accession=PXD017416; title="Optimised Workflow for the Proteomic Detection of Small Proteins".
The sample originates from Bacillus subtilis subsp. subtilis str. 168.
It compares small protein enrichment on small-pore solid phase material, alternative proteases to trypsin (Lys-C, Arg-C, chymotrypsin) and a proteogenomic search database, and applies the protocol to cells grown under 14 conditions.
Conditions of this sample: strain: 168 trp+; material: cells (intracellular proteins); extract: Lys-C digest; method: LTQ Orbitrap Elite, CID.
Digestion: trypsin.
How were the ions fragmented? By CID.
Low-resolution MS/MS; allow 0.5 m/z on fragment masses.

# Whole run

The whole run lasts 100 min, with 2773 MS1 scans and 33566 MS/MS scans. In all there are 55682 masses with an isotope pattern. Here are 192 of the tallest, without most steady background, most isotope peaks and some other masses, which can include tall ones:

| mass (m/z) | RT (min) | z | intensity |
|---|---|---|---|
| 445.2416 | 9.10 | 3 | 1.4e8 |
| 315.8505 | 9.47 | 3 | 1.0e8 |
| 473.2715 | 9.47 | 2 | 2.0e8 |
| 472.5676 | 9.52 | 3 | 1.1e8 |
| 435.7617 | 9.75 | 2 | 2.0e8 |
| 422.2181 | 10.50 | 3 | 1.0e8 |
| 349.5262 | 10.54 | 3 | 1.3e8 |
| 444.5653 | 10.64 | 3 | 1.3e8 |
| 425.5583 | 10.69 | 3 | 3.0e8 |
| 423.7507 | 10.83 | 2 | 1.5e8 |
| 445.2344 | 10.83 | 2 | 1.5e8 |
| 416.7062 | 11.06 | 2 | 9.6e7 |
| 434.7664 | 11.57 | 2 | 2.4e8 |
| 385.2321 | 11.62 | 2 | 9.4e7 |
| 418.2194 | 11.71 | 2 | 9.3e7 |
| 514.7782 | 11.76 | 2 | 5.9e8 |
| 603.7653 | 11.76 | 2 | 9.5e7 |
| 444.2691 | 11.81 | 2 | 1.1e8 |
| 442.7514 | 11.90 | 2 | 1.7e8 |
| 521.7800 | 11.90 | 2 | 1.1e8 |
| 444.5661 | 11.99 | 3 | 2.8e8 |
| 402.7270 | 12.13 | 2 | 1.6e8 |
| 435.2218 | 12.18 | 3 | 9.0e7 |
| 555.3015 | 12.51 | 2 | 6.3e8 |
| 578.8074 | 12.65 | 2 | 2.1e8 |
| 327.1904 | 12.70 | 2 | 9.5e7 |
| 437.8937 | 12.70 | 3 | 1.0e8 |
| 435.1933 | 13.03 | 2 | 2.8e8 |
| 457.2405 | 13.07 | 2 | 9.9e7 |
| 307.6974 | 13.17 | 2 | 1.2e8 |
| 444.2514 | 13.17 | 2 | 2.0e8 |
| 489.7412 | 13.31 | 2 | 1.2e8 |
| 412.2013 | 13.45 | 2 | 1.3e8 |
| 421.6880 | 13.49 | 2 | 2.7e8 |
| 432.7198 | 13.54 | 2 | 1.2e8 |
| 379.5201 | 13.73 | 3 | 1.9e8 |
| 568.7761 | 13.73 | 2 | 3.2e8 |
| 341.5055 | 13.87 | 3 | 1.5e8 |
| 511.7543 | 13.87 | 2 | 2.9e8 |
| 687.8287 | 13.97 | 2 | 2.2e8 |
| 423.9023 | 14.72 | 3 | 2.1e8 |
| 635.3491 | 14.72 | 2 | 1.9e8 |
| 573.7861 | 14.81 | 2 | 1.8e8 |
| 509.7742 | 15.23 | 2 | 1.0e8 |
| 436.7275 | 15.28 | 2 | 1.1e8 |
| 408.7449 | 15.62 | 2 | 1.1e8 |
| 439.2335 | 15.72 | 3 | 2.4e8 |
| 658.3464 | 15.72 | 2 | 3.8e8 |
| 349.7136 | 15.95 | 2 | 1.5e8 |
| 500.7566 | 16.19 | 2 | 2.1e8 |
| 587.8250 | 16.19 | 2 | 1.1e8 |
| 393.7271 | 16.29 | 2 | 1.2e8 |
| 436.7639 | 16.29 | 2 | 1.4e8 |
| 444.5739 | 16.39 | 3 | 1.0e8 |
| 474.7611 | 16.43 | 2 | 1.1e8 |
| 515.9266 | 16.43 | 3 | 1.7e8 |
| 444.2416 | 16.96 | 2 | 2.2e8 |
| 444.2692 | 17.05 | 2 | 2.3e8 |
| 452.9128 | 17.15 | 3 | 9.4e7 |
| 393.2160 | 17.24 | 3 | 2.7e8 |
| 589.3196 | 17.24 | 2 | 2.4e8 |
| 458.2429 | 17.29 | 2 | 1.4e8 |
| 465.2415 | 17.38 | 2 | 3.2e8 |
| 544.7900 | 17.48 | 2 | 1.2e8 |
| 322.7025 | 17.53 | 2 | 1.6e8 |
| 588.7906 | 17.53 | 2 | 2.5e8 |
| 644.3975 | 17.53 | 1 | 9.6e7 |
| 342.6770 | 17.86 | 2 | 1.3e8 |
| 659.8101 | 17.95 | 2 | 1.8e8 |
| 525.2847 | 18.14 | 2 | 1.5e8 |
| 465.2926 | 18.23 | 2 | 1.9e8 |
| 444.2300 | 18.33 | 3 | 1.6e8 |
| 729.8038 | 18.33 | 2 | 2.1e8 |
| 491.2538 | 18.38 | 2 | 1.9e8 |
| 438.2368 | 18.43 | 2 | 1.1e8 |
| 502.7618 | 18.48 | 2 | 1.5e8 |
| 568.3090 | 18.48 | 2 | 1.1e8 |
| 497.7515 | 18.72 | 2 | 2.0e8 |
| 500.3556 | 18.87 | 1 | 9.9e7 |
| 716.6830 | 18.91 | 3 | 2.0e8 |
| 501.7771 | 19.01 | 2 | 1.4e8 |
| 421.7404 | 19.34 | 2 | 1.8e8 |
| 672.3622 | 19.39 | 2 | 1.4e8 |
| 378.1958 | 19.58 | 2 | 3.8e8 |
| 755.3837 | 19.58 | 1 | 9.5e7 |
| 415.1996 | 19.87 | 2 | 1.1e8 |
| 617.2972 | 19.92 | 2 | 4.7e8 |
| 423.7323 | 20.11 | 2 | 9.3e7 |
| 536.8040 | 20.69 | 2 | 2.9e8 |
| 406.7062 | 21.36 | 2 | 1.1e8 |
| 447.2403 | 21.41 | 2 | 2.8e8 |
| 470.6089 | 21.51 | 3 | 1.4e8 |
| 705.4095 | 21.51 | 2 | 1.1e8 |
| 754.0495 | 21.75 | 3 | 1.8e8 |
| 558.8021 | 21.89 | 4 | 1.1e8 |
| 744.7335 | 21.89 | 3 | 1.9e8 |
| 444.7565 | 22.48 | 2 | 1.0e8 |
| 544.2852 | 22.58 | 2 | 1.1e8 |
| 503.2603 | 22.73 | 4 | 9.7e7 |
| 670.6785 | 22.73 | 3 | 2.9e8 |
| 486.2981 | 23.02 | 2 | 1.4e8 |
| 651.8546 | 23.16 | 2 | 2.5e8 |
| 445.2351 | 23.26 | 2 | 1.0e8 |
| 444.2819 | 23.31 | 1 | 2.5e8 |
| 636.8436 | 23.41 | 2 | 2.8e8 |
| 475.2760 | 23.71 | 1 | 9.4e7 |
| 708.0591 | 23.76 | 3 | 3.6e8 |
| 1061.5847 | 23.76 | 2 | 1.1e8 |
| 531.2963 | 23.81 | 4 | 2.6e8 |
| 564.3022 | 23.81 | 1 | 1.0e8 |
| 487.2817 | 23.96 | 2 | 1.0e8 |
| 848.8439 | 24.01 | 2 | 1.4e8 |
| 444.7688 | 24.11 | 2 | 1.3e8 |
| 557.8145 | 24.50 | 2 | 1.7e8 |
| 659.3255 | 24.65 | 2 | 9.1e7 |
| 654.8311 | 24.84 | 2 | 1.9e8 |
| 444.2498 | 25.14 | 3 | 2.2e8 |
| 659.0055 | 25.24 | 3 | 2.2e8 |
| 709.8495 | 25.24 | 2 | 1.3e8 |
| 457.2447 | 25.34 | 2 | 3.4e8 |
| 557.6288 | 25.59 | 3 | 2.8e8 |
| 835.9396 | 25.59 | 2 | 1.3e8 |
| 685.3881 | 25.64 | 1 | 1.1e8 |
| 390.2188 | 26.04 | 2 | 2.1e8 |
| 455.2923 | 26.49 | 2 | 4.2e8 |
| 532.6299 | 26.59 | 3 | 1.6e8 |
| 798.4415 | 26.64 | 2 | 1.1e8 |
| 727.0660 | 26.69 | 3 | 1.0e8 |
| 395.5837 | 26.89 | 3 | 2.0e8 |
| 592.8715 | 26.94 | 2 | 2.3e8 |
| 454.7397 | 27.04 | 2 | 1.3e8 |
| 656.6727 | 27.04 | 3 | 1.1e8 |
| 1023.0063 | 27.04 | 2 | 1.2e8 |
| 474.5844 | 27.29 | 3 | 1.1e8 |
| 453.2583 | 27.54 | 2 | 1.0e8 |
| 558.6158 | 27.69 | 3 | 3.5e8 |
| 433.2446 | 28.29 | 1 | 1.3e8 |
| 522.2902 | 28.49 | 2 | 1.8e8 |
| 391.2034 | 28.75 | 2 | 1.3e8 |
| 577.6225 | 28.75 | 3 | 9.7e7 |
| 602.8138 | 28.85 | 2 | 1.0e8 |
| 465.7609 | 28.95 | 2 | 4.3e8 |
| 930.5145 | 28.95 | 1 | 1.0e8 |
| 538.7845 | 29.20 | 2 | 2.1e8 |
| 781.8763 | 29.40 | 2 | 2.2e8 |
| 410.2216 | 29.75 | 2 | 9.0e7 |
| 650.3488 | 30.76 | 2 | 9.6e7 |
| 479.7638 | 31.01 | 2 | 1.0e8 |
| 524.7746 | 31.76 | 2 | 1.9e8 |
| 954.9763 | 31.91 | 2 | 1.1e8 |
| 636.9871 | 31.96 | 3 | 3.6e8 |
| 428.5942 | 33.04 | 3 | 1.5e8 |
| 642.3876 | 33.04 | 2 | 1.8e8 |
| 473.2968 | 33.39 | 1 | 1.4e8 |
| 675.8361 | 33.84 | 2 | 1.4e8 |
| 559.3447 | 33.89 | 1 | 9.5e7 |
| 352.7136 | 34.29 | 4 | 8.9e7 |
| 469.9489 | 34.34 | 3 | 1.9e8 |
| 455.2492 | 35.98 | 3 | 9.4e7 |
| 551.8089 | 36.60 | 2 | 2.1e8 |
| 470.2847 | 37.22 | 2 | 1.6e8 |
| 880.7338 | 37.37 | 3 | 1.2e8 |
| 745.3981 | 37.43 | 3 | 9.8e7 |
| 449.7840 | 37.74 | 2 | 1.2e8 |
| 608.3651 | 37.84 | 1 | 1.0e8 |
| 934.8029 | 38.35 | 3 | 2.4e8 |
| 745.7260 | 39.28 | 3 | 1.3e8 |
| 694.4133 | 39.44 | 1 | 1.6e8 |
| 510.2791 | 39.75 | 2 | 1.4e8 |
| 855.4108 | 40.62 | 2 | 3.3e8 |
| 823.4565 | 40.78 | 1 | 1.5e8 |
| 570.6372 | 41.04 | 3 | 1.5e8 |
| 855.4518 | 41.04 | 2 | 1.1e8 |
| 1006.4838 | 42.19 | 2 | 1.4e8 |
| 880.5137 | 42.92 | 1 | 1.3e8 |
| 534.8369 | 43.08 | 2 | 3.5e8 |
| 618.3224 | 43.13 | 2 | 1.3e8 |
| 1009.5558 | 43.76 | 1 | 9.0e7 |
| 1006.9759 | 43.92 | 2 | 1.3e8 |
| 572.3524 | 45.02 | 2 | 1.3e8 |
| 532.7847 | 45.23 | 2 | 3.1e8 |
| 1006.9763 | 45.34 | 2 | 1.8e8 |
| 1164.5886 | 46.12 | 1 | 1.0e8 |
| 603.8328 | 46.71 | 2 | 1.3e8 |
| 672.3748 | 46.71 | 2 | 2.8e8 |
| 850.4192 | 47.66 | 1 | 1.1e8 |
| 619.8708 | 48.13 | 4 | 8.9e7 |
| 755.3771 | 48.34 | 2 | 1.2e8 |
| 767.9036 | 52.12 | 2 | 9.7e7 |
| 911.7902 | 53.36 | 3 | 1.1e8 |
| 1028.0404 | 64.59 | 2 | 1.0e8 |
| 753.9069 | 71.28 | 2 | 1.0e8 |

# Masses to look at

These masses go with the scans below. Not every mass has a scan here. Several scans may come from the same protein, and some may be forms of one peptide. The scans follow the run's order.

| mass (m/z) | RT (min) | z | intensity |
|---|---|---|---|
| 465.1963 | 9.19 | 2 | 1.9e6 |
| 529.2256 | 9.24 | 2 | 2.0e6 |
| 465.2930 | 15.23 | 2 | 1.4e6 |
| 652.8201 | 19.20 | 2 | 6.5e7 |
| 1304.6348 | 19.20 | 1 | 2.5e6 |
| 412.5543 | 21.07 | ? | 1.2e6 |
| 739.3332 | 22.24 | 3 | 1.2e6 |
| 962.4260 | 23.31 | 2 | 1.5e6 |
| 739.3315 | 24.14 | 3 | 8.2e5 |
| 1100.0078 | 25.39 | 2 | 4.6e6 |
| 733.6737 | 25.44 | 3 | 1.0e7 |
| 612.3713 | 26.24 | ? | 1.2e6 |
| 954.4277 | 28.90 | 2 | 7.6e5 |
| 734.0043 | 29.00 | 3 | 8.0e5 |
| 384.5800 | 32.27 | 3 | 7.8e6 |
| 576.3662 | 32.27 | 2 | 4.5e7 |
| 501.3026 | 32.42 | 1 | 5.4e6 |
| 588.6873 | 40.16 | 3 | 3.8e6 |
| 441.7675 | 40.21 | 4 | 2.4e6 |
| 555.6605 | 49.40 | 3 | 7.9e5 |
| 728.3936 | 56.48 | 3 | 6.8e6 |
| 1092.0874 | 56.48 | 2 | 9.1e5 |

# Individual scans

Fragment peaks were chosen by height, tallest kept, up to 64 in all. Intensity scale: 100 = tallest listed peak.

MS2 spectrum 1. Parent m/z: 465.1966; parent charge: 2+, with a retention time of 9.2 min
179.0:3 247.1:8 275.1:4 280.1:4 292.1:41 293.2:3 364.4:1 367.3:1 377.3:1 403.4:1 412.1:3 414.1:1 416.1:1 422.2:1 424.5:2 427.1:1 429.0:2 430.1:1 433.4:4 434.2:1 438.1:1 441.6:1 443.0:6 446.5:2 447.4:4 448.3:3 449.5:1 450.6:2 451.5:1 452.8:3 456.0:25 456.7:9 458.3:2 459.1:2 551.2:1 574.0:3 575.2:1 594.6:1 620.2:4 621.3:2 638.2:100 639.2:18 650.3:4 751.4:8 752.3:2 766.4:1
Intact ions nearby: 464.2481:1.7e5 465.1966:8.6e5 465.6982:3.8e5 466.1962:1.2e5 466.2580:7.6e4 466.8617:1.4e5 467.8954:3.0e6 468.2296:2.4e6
Ion assignments: 638.2 y5, 292.1 b2, 456.0 precursor-H2O²⁺, 639.2 y5 M+1, 751.4 b6, 620.2 y5-H2O, 650.3 b5, 280.1 y2, 275.1 b2-NH3, 179.0 y1, 752.3 b6 M+1
Putative IDs:
1) YKPNM(+15.99)TC(+57.02) [99%]
Protein: Transition state regulatory protein AbrB (abrB, P08874)

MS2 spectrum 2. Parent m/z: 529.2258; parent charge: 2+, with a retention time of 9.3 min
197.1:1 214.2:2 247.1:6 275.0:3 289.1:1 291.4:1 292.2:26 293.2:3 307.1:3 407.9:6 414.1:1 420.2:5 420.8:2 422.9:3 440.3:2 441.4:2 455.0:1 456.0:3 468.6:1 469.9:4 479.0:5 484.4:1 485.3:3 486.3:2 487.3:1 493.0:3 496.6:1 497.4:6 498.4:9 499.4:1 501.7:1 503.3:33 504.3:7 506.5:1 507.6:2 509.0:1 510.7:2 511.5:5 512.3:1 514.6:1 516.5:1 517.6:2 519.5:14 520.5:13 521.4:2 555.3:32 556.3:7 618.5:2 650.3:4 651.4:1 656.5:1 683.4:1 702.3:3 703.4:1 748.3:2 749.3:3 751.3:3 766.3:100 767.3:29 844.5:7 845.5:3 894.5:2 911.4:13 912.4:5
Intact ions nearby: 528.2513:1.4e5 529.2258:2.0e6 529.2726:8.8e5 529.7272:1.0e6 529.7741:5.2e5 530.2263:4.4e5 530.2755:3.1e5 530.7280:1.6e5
Compared with scan 1, the neutral mass is about 128.06 Da heavier. Recurring here: scan 1's b2, b5 and b6. Shifted by that mass: scan 1's y1 to 307.1 (y2 here), y5 to 766.3 (y6 here).
Ion assignments: 766.3 y6, 503.3 b4, 555.3 y4, 767.3 y6 M+1, 292.2 b2, 911.4 b7, 556.3 y4 M+1, 504.3 b4 M+1, 912.4 b7 M+1, 650.3 b5, 751.3 b6, 749.3 y6-NH3, 485.3 b4-H2O, 307.1 y2, 651.4 b5 M+1
Putative IDs:
1) YKPNM(+15.99)TC(+57.02)Q [99%]
Protein: Transition state regulatory protein AbrB (abrB, P08874)

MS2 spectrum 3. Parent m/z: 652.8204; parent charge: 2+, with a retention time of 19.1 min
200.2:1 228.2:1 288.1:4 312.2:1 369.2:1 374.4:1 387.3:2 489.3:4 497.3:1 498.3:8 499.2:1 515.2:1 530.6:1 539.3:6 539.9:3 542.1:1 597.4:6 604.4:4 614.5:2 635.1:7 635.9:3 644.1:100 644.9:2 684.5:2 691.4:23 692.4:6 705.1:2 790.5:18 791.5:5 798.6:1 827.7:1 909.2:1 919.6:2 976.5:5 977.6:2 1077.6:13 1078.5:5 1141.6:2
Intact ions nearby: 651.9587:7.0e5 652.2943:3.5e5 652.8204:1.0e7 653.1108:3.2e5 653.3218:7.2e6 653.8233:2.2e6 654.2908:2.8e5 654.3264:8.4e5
Ion assignments: 644.1 precursor-H2O²⁺, 691.4 y6, 790.5 y7, 1077.6 y10, 498.3 b5-NH3, 539.3 y10²⁺, 692.4 y6 M+1, 597.4 b6-NH3, 791.5 y7 M+1, 1078.5 y10 M+1, 976.5 y9, 604.4 y5, 489.3 y4, 977.6 y9 M+1, 499.2 b5-NH3 M+1, 312.2 b3-NH3, 497.3 b5-H2O, 369.2 b4-NH3
Putative IDs:
1) QVTGEVSDDNLK [99%]
Protein: Transition state regulatory protein AbrB (abrB, P08874)

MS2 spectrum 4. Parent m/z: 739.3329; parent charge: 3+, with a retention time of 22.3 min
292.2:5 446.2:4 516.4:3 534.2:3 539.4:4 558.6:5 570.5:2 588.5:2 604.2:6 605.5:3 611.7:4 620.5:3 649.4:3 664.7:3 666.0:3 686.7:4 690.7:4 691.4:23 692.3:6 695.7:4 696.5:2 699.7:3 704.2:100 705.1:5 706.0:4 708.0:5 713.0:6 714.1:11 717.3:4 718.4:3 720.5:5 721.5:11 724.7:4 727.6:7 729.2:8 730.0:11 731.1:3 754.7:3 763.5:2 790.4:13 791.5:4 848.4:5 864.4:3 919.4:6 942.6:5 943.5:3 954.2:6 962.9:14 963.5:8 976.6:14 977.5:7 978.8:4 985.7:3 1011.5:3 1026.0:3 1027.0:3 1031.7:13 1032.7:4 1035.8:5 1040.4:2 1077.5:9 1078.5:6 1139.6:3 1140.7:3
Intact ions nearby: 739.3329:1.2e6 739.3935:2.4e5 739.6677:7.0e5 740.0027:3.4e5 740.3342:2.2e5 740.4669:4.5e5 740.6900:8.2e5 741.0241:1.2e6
Ion assignments: 691.4 y6, 962.9 y17²⁺, 976.6 y9, 790.4 y7, 714.1 b12²⁺, 1077.5 y10, 977.5 y9 M+1, 604.2 y5, 1078.5 y10 M+1, 692.3 y6 M+1, 919.4 y8, 292.2 b2, 791.5 y7 M+1, 539.4 y10²⁺, 864.4 b15²⁺, 1139.6 b9, 1140.7 b9 M+1, 649.4 b11²⁺, 1040.4 b8, 763.5 b13²⁺
Putative IDs:
1) YKPN(+0.98)M(+15.99)TC(+57.02)QVTGEVSDDNLK [50%]
2) YKPNM(+15.99)TC(+57.02)Q(+0.98)VTGEVSDDNLK [45%]
The peaks do not settle the modification site.
Protein: Transition state regulatory protein AbrB (abrB, P08874)

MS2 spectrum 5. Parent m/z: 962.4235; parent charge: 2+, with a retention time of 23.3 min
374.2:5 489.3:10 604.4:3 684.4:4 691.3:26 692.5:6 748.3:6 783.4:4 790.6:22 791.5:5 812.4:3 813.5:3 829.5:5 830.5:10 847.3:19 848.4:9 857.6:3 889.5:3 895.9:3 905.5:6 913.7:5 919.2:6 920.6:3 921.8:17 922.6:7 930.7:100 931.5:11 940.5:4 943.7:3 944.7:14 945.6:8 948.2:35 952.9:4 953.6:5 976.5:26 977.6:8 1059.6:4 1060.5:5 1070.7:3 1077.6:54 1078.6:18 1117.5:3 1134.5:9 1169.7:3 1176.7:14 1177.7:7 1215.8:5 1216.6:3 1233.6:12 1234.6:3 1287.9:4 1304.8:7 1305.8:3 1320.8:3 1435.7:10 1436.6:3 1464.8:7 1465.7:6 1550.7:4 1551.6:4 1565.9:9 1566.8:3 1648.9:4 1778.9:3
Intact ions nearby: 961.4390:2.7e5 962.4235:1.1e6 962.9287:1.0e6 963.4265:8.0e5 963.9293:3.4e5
Compared with scan 3, this peptide measures about 619.21 Da heavier. Shared peaks include scan 3's y4, y5, y6, y7, y9 and y10.
Ion assignments: 1077.6 y10, 948.2 b8, 691.3 y6, 976.5 y9, 790.6 y7, 847.3 b7, 1078.6 y10 M+1, 1176.7 y11, 1233.6 b11, 830.5 b7-NH3, 489.3 y4, 1435.7 b13, 1134.5 b10, 1565.9 y14, 848.4 b7 M+1, 1177.7 y11 M+1, 1464.8 y13, 1304.8 y12, 1465.7 y13 M+1, 748.3 b6, 692.5 y6 M+1, 829.5 b7-H2O, 953.6 precursor-H2O²⁺, 374.2 y3, 791.5 y7 M+1, 1060.5 y10-NH3, 1551.6 b14 M+1, 1550.7 b14, 783.4 y14²⁺, 1059.6 y10-H2O, 1234.6 b11 M+1, 1117.5 b10-NH3, 1305.8 y12 M+1, 604.4 y5, 1566.8 y14 M+1, 1436.6 b13 M+1, 1320.8 b12, 1216.6 b11-NH3
Putative IDs:
1) PNM(+15.99)TC(+57.02)QVTGEVSDDNLK [99%]
Protein: Transition state regulatory protein AbrB (abrB, P08874)

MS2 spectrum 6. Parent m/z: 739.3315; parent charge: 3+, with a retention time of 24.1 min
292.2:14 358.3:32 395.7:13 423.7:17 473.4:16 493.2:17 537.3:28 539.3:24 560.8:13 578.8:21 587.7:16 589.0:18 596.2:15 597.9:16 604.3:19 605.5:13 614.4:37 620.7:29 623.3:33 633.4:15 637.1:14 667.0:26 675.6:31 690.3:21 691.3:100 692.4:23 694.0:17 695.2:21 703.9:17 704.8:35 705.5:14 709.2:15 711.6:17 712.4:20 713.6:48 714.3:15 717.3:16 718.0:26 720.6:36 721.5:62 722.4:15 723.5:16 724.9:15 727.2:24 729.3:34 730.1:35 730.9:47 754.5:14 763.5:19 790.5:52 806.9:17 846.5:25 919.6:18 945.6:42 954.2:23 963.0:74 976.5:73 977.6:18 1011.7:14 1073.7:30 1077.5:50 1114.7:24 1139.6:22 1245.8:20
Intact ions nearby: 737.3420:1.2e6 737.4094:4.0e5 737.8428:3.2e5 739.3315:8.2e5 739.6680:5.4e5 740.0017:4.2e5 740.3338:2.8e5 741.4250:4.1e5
Ion assignments: 691.3 y6, 963.0 y17²⁺, 976.5 y9, 790.5 y7, 1077.5 y10, 704.8 b12-H2O²⁺, 620.7 b10²⁺, 539.3 y10²⁺, 692.4 y6 M+1, 1139.6 b9, 763.5 b13²⁺, 604.3 y5, 977.6 y9 M+1, 919.6 y8, 589.0 y11²⁺, 806.9 b14²⁺, 714.3 b12²⁺, 633.4 b5-NH3, 292.2 b2, 754.5 b13-H2O²⁺, 395.7 y7²⁺
Putative IDs:
1) YKPNM(+15.99)TC(+57.02)Q(+0.98)VTGEVSDDNLK [45%]
2) YKPN(+0.98)M(+15.99)TC(+57.02)QVTGEVSDDNLK [40%]
The peaks do not settle the modification site.
Protein: Transition state regulatory protein AbrB (abrB, P08874)

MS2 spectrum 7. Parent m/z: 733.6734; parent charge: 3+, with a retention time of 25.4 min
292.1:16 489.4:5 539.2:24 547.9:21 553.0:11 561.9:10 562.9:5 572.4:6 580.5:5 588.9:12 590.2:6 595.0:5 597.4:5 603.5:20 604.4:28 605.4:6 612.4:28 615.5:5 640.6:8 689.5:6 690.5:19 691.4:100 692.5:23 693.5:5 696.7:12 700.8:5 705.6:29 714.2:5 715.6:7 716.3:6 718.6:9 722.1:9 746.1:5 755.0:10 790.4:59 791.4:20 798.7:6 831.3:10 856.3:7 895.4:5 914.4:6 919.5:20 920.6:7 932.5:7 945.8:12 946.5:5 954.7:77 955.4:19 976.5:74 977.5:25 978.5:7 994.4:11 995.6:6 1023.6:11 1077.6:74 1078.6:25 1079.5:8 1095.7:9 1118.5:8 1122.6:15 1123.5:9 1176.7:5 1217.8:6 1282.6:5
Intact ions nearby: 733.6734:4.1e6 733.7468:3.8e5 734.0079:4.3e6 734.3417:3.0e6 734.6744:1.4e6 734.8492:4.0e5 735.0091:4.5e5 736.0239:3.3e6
Compared with scan 3, this peptide measures about 894.37 Da heavier. Recurring here: that scan's y4, y5, y6, y7, y9, y10 and y10²⁺.
Ion assignments: 691.4 y6, 954.7 y17²⁺, 976.5 y9, 1077.6 y10, 790.4 y7, 705.6 b12²⁺, 604.4 y5, 612.4 b10²⁺, 1078.6 y10 M+1, 977.5 y9 M+1, 539.2 y10²⁺, 692.5 y6 M+1, 919.5 y8, 603.5 b10-H2O²⁺, 791.4 y7 M+1, 292.1 b2, 1122.6 b9, 588.9 y11²⁺, 1023.6 b8, 553.0 b9-H2O²⁺, 561.9 b9²⁺, 755.0 b13²⁺, 1123.5 b9 M+1, 920.6 y8 M+1, 605.4 y5 M+1, 895.4 b7, 489.4 y4, 1176.7 y11
Putative IDs:
1) YKPNMTC(+57.02)QVTGEVSDDNLK [99%]
Protein: Transition state regulatory protein AbrB (abrB, P08874)

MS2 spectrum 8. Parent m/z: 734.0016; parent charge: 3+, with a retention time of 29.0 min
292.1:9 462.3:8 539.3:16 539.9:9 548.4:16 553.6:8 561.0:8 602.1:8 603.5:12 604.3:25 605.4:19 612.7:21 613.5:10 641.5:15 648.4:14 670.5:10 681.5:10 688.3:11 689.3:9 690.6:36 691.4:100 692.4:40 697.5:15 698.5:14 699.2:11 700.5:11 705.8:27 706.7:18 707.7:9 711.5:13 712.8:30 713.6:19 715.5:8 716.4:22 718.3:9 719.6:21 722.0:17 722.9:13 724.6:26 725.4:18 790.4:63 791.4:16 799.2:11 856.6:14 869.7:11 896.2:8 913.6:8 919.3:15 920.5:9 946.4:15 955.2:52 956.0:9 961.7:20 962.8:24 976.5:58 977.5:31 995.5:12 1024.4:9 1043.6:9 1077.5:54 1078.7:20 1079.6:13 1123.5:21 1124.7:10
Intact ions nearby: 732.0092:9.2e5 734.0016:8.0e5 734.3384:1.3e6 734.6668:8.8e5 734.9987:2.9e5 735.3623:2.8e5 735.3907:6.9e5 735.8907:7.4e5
Against scan 7, this peptide measures about 0.98 Da heavier. The peaks in common include that scan's b12²⁺, y5, y6, y7, y9, y10, y10²⁺ and y17²⁺.
Ion assignments: 691.4 y6, 790.4 y7, 976.5 y9, 1077.5 y10, 955.2 y17²⁺, 692.4 y6 M+1, 977.5 y9 M+1, 705.8 b12²⁺, 604.3 y5, 1123.5 b9, 1078.7 y10 M+1, 791.4 y7 M+1, 539.3 y10²⁺, 641.5 b11²⁺, 856.6 b15²⁺, 1124.7 b9 M+1, 1024.4 b8, 292.1 b2
Putative IDs:
1) YKPN(+0.98)MTC(+57.02)QVTGEVSDDNLK [80%]
2) YKPNMTC(+57.02)Q(+0.98)VTGEVSDDNLK [15%]
The peaks do not settle the modification site.
Protein: Transition state regulatory protein AbrB (abrB, P08874)

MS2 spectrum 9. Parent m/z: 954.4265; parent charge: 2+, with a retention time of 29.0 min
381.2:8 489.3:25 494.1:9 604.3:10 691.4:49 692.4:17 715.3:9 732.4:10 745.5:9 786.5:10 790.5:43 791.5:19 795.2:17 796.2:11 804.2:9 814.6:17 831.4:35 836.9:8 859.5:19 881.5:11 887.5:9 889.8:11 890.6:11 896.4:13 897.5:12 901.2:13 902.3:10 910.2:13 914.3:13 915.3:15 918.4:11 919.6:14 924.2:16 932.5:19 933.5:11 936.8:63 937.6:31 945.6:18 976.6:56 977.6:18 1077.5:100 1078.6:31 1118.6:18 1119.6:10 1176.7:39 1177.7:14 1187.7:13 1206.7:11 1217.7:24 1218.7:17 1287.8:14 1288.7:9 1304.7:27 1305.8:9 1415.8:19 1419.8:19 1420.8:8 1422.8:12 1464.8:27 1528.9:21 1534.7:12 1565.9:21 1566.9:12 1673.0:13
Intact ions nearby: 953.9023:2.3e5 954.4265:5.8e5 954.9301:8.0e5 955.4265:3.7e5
Relative to scan 5, this peptide measures about 15.99 Da lighter. The peaks in common include scan 5's y4, y6, y7, y9, y10, y11, y13 and y14. Shifted by that mass: scan 5's b6 to 732.4, b7 to 831.4, b8 to 932.5, b10 to 1118.6, b11 to 1217.7.
Ion assignments: 1077.5 y10, 976.6 y9, 691.4 y6, 790.5 y7, 1176.7 y11, 831.4 b7, 1078.6 y10 M+1, 1304.7 y12 or b12, 1464.8 y13, 489.3 y4, 1217.7 b11, 1565.9 y14, 932.5 b8, 791.5 y7 M+1, 1419.8 b13, 977.6 y9 M+1, 1118.6 b10, 945.6 precursor-H2O²⁺, 1218.7 b11 M+1, 692.4 y6 M+1, 919.6 y8, 1177.7 y11 M+1, 1566.9 y14 M+1, 1534.7 b14, 933.5 b8 M+1, 1119.6 b10 M+1, 604.3 b5 or y5, 732.4 b6, 715.3 b6-NH3, 1420.8 b13 M+1
Putative IDs:
1) PNMTC(+57.02)QVTGEVSDDNLK [99%]
Protein: Transition state regulatory protein AbrB (abrB, P08874)

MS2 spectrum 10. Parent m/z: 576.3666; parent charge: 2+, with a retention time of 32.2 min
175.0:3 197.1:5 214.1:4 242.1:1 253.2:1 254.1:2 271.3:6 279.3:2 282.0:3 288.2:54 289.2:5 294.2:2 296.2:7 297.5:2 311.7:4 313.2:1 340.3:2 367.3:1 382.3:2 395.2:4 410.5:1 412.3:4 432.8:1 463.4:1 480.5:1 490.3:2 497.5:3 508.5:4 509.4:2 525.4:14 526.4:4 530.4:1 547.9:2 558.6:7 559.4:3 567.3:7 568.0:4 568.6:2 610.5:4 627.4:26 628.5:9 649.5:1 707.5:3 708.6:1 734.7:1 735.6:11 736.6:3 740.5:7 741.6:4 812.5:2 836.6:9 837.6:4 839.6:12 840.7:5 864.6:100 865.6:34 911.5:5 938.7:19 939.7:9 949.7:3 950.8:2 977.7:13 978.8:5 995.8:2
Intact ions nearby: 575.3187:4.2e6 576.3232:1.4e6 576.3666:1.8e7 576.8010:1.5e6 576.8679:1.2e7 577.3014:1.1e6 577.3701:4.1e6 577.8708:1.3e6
Ion assignments: 864.6 b8, 288.2 y2, 865.6 b8 M+1, 627.4 y5, 938.7 y8, 525.4 b5, 977.7 b9, 839.6 y7, 735.6 b7, 939.7 y8 M+1, 836.6 a8, 628.5 y5 M+1, 740.5 y6, 296.2 b3-NH3, 271.3 y2-NH3, 197.1 b2-NH3, 840.7 y7 M+1, 978.8 b9 M+1, 741.6 y6 M+1, 395.2 b4-NH3, 610.5 y5-NH3, 526.4 b5 M+1, 508.5 b5-NH3, 412.3 b4, 214.1 b2, 736.6 b7 M+1, 707.5 a7, 175.0 y1, 949.7 a9, 497.5 a5, 547.9 y9²⁺, 509.4 b5-NH3 M+1, 530.4 y4
Putative IDs:
1) GRVVIPIELR [99%]
Protein: Transition state regulatory protein AbrB (abrB, P08874)

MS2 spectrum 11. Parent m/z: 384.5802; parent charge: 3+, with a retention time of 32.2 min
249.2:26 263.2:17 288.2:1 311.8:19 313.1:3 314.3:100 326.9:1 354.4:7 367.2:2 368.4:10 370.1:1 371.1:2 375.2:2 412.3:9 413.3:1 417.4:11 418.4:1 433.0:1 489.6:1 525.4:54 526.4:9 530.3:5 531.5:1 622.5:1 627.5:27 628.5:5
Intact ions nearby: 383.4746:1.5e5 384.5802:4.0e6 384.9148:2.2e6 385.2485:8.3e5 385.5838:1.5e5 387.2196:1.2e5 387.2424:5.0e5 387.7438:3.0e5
The same neutral mass as scan 10, at another charge and at about the same time. Recurring here: scan 10's b4, b5, y4 and y5.
Ion assignments: 314.3 y5²⁺, 525.4 b5, 627.5 y5, 311.8 b6²⁺, 263.2 b5²⁺, 417.4 y3, 368.4 b7²⁺, 412.3 b4, 526.4 b5 M+1, 628.5 y5 M+1, 530.3 y4, 418.4 y3 M+1, 413.3 b4 M+1, 531.5 y4 M+1
Putative IDs:
1) GRVVIPIELR [99%]
Protein: Transition state regulatory protein AbrB (abrB, P08874)

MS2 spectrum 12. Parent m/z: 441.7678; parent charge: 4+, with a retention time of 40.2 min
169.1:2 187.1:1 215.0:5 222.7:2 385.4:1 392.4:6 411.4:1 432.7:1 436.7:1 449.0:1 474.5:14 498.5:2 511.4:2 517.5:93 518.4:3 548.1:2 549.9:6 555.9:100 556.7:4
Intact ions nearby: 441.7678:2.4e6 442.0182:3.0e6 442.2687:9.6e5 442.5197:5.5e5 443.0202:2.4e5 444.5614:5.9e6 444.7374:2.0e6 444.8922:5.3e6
Ion assignments: 555.9 y14³⁺, 517.5 y13³⁺, 474.5 y12³⁺, 392.4 y6²⁺, 215.0 b2, 498.5 y8²⁺
Putative IDs:
1) VDELGRVVIPIELRR [99%]
Protein: Transition state regulatory protein AbrB (abrB, P08874)

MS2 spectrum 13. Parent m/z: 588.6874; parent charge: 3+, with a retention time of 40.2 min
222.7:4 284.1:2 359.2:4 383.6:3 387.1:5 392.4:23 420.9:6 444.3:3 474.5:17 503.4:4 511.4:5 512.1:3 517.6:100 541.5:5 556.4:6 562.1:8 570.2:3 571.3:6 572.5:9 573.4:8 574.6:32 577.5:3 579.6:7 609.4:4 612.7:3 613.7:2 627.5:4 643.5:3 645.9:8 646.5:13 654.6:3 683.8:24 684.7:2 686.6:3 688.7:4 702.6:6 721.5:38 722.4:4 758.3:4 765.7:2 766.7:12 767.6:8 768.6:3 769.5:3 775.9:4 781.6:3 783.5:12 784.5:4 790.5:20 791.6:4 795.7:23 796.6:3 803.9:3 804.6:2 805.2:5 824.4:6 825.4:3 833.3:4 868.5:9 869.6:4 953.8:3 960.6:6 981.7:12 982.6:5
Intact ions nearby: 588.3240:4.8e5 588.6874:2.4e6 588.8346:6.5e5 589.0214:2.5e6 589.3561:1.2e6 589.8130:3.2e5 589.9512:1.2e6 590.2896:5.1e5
Same neutral mass as scan 12, in a different charge state and at about the same time. Shared peaks include scan 12's y6²⁺, y12³⁺ and y13³⁺.
Ion assignments: 517.6 y13³⁺, 795.7 b14²⁺, 392.4 y6²⁺, 474.5 y12³⁺, 766.7 y13-H2O²⁺ or y6-NH3, 981.7 b9, 783.5 y6, 868.5 b8, 645.9 y11-H2O²⁺ or y11-NH3²⁺, 982.6 b9 M+1, 784.5 y6 M+1, 869.6 b8 M+1, 833.3 y14²⁺, 654.6 y11²⁺, 769.5 b7, 444.3 y3, 686.6 y5
Putative IDs:
1) VDELGRVVIPIELRR [99%]
Protein: Transition state regulatory protein AbrB (abrB, P08874)

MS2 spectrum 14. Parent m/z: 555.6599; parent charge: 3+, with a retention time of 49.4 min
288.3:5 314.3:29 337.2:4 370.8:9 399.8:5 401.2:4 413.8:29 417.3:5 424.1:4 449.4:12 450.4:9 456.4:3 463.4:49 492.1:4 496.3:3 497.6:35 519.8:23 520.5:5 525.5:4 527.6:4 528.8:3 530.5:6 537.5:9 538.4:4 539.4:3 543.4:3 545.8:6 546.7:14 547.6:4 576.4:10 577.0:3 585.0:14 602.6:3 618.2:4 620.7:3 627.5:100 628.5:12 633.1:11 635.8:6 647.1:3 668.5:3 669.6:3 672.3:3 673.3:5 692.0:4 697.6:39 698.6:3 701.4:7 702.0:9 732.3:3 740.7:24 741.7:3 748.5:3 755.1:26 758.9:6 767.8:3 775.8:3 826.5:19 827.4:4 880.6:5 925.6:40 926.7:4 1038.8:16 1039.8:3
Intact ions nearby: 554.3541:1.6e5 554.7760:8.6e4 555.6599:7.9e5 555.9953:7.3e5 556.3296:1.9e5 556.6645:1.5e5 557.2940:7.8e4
Against scan 11, the neutral mass is about 513.24 Da heavier. The peaks in common include that scan's y3, y4, y5 and y5²⁺. Shifted by that mass, divided by the ion's charge: that scan's b4 to 925.6 (b8 here), b5 to 1038.8 (b9 here), b5²⁺ to 519.8 (b9²⁺ here).
Ion assignments: 627.5 y5, 463.4 b8²⁺, 925.6 b8, 697.6 y12²⁺, 314.3 y5²⁺, 413.8 b7²⁺, 755.1 y13²⁺, 740.7 y6, 519.8 b9²⁺, 826.5 b7, 1038.8 b9, 628.5 y5 M+1, 633.1 y11²⁺, 576.4 y10²⁺, 370.8 y6²⁺, 530.5 y4, 288.3 y2, 417.3 y3, 401.2 b3, 827.4 b7 M+1, 926.7 b8 M+1, 741.7 y6 M+1, 1039.8 b9 M+1, 496.3 b4-H2O
Putative IDs:
1) (+57.02)-VDELGRVVIPIELR [80%]
Protein: Transition state regulatory protein AbrB (abrB, P08874), if the peptide is right

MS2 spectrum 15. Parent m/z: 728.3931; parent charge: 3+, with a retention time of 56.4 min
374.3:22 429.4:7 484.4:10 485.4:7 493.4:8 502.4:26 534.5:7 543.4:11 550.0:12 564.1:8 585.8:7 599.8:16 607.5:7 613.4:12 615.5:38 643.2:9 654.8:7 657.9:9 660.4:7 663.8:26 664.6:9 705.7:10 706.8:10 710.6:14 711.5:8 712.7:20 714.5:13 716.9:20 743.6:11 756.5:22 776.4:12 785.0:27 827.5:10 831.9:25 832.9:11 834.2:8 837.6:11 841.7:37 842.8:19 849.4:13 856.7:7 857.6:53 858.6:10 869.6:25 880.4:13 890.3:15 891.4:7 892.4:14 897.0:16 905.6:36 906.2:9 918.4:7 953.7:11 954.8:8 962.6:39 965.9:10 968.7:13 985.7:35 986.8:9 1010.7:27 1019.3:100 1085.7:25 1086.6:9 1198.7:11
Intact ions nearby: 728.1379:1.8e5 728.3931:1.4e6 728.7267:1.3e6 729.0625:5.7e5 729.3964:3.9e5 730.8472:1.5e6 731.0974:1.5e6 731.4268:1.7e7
Ion assignments: 1019.3 b18²⁺, 857.6 y7, 962.6 b17²⁺, 615.5 y5, 841.7 b15²⁺, 905.6 b16²⁺, 985.7 y8, 785.0 b14²⁺, 502.4 y4, 1085.7 b10, 869.6 b8, 374.3 y3, 756.5 b7, 714.5 y12²⁺, 550.0 y9²⁺, 743.6 y6, 543.4 b10²⁺, 1198.7 b11, 953.7 b17-H2O²⁺, 858.6 y7 M+1, 484.4 y4-H2O, 1086.6 b10 M+1, 986.8 y8 M+1, 493.4 y8²⁺, 534.5 b10-H2O²⁺, 429.4 y7²⁺
Putative IDs:
1) KEGAEQIISEIQNQLQNLK [99%]
Protein: Transition state regulatory protein AbrB (abrB, P08874)

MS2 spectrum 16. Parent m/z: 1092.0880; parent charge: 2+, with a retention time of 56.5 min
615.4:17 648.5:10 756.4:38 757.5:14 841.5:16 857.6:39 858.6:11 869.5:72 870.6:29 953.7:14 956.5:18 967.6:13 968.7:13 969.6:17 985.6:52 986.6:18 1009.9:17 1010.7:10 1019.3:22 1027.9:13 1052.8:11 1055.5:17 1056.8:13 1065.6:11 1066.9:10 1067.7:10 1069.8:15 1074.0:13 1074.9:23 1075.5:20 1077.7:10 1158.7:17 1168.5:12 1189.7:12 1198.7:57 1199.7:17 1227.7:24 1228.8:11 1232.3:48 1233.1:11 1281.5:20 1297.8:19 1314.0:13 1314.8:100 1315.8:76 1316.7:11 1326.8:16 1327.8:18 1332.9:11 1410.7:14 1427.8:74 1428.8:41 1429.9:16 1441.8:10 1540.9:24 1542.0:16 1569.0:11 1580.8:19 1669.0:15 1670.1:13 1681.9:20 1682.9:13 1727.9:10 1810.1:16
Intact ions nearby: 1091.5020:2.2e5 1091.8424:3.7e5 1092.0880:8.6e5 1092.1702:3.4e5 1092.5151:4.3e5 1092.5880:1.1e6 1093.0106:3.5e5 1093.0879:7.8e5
The same neutral mass as scan 15, in a different charge state and at about the same time. Recurring here: scan 15's b7, b8, b11, y5, y7 and y8.
Ion assignments: 1314.8 y11, 1315.8 y11 M+1, 1427.8 y12, 869.5 b8, 1198.7 b11, 985.6 y8, 1428.8 y12 M+1, 857.6 y7, 756.4 b7, 870.6 b8 M+1, 1227.7 y10, 1540.9 y13, 1019.3 b18²⁺ or y18-H2O²⁺, 1681.9 b15, 986.6 y8 M+1, 956.5 b9, 615.4 y5, 1199.7 b11 M+1, 1326.8 b12, 841.5 a8, 1810.1 b16, 1542.0 y13 M+1, 1669.0 y14, 757.5 b7 M+1, 1682.9 b15 M+1, 967.6 y8-H2O, 1670.1 y14 M+1, 858.6 y7 M+1, 1228.8 y10 M+1
Putative IDs:
1) KEGAEQIISEIQNQLQNLK [99%]
Protein: Transition state regulatory protein AbrB (abrB, P08874)

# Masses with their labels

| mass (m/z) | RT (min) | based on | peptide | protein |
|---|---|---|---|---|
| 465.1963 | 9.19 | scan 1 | YKPNM(+15.99)TC(+57.02) | abrB |
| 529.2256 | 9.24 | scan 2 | YKPNM(+15.99)TC(+57.02)Q | abrB |
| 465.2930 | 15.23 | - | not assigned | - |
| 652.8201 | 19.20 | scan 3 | QVTGEVSDDNLK | abrB |
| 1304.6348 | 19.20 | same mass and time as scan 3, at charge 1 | QVTGEVSDDNLK | abrB |
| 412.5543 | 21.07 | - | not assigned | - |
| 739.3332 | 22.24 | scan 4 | YKPN(+0.98)M(+15.99)TC(+57.02)QVTGEVSDDNLK (site uncertain) | abrB |
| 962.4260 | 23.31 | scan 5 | PNM(+15.99)TC(+57.02)QVTGEVSDDNLK | abrB |
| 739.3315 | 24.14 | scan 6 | YKPNM(+15.99)TC(+57.02)Q(+0.98)VTGEVSDDNLK (site uncertain) | abrB |
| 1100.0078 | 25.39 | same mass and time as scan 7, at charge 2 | YKPNMTC(+57.02)QVTGEVSDDNLK | abrB |
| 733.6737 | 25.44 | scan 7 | YKPNMTC(+57.02)QVTGEVSDDNLK | abrB |
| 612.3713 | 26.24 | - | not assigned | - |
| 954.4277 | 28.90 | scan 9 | PNMTC(+57.02)QVTGEVSDDNLK | abrB |
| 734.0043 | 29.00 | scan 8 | YKPN(+0.98)MTC(+57.02)QVTGEVSDDNLK (site uncertain) | abrB |
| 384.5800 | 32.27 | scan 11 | GRVVIPIELR | abrB |
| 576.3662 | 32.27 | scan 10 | GRVVIPIELR | abrB |
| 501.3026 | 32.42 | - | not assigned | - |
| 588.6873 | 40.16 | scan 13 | VDELGRVVIPIELRR | abrB |
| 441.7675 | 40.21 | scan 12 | VDELGRVVIPIELRR | abrB |
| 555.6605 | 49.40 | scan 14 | (+57.02)-VDELGRVVIPIELR (uncertain) | abrB, if the peptide is right |
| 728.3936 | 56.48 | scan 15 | KEGAEQIISEIQNQLQNLK | abrB |
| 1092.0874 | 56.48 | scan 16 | KEGAEQIISEIQNQLQNLK | abrB |

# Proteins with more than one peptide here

- Scans 1, 2, 3, 4, 5, 6, 7, 8, 9, 10, 11, 12, 13, 15 and 16: 8 peptides of Transition state regulatory protein AbrB (abrB, P08874). These scans cover residues 12-26, 50-68 and 78-96 of its 96 residues. Scan 14 may belong here too.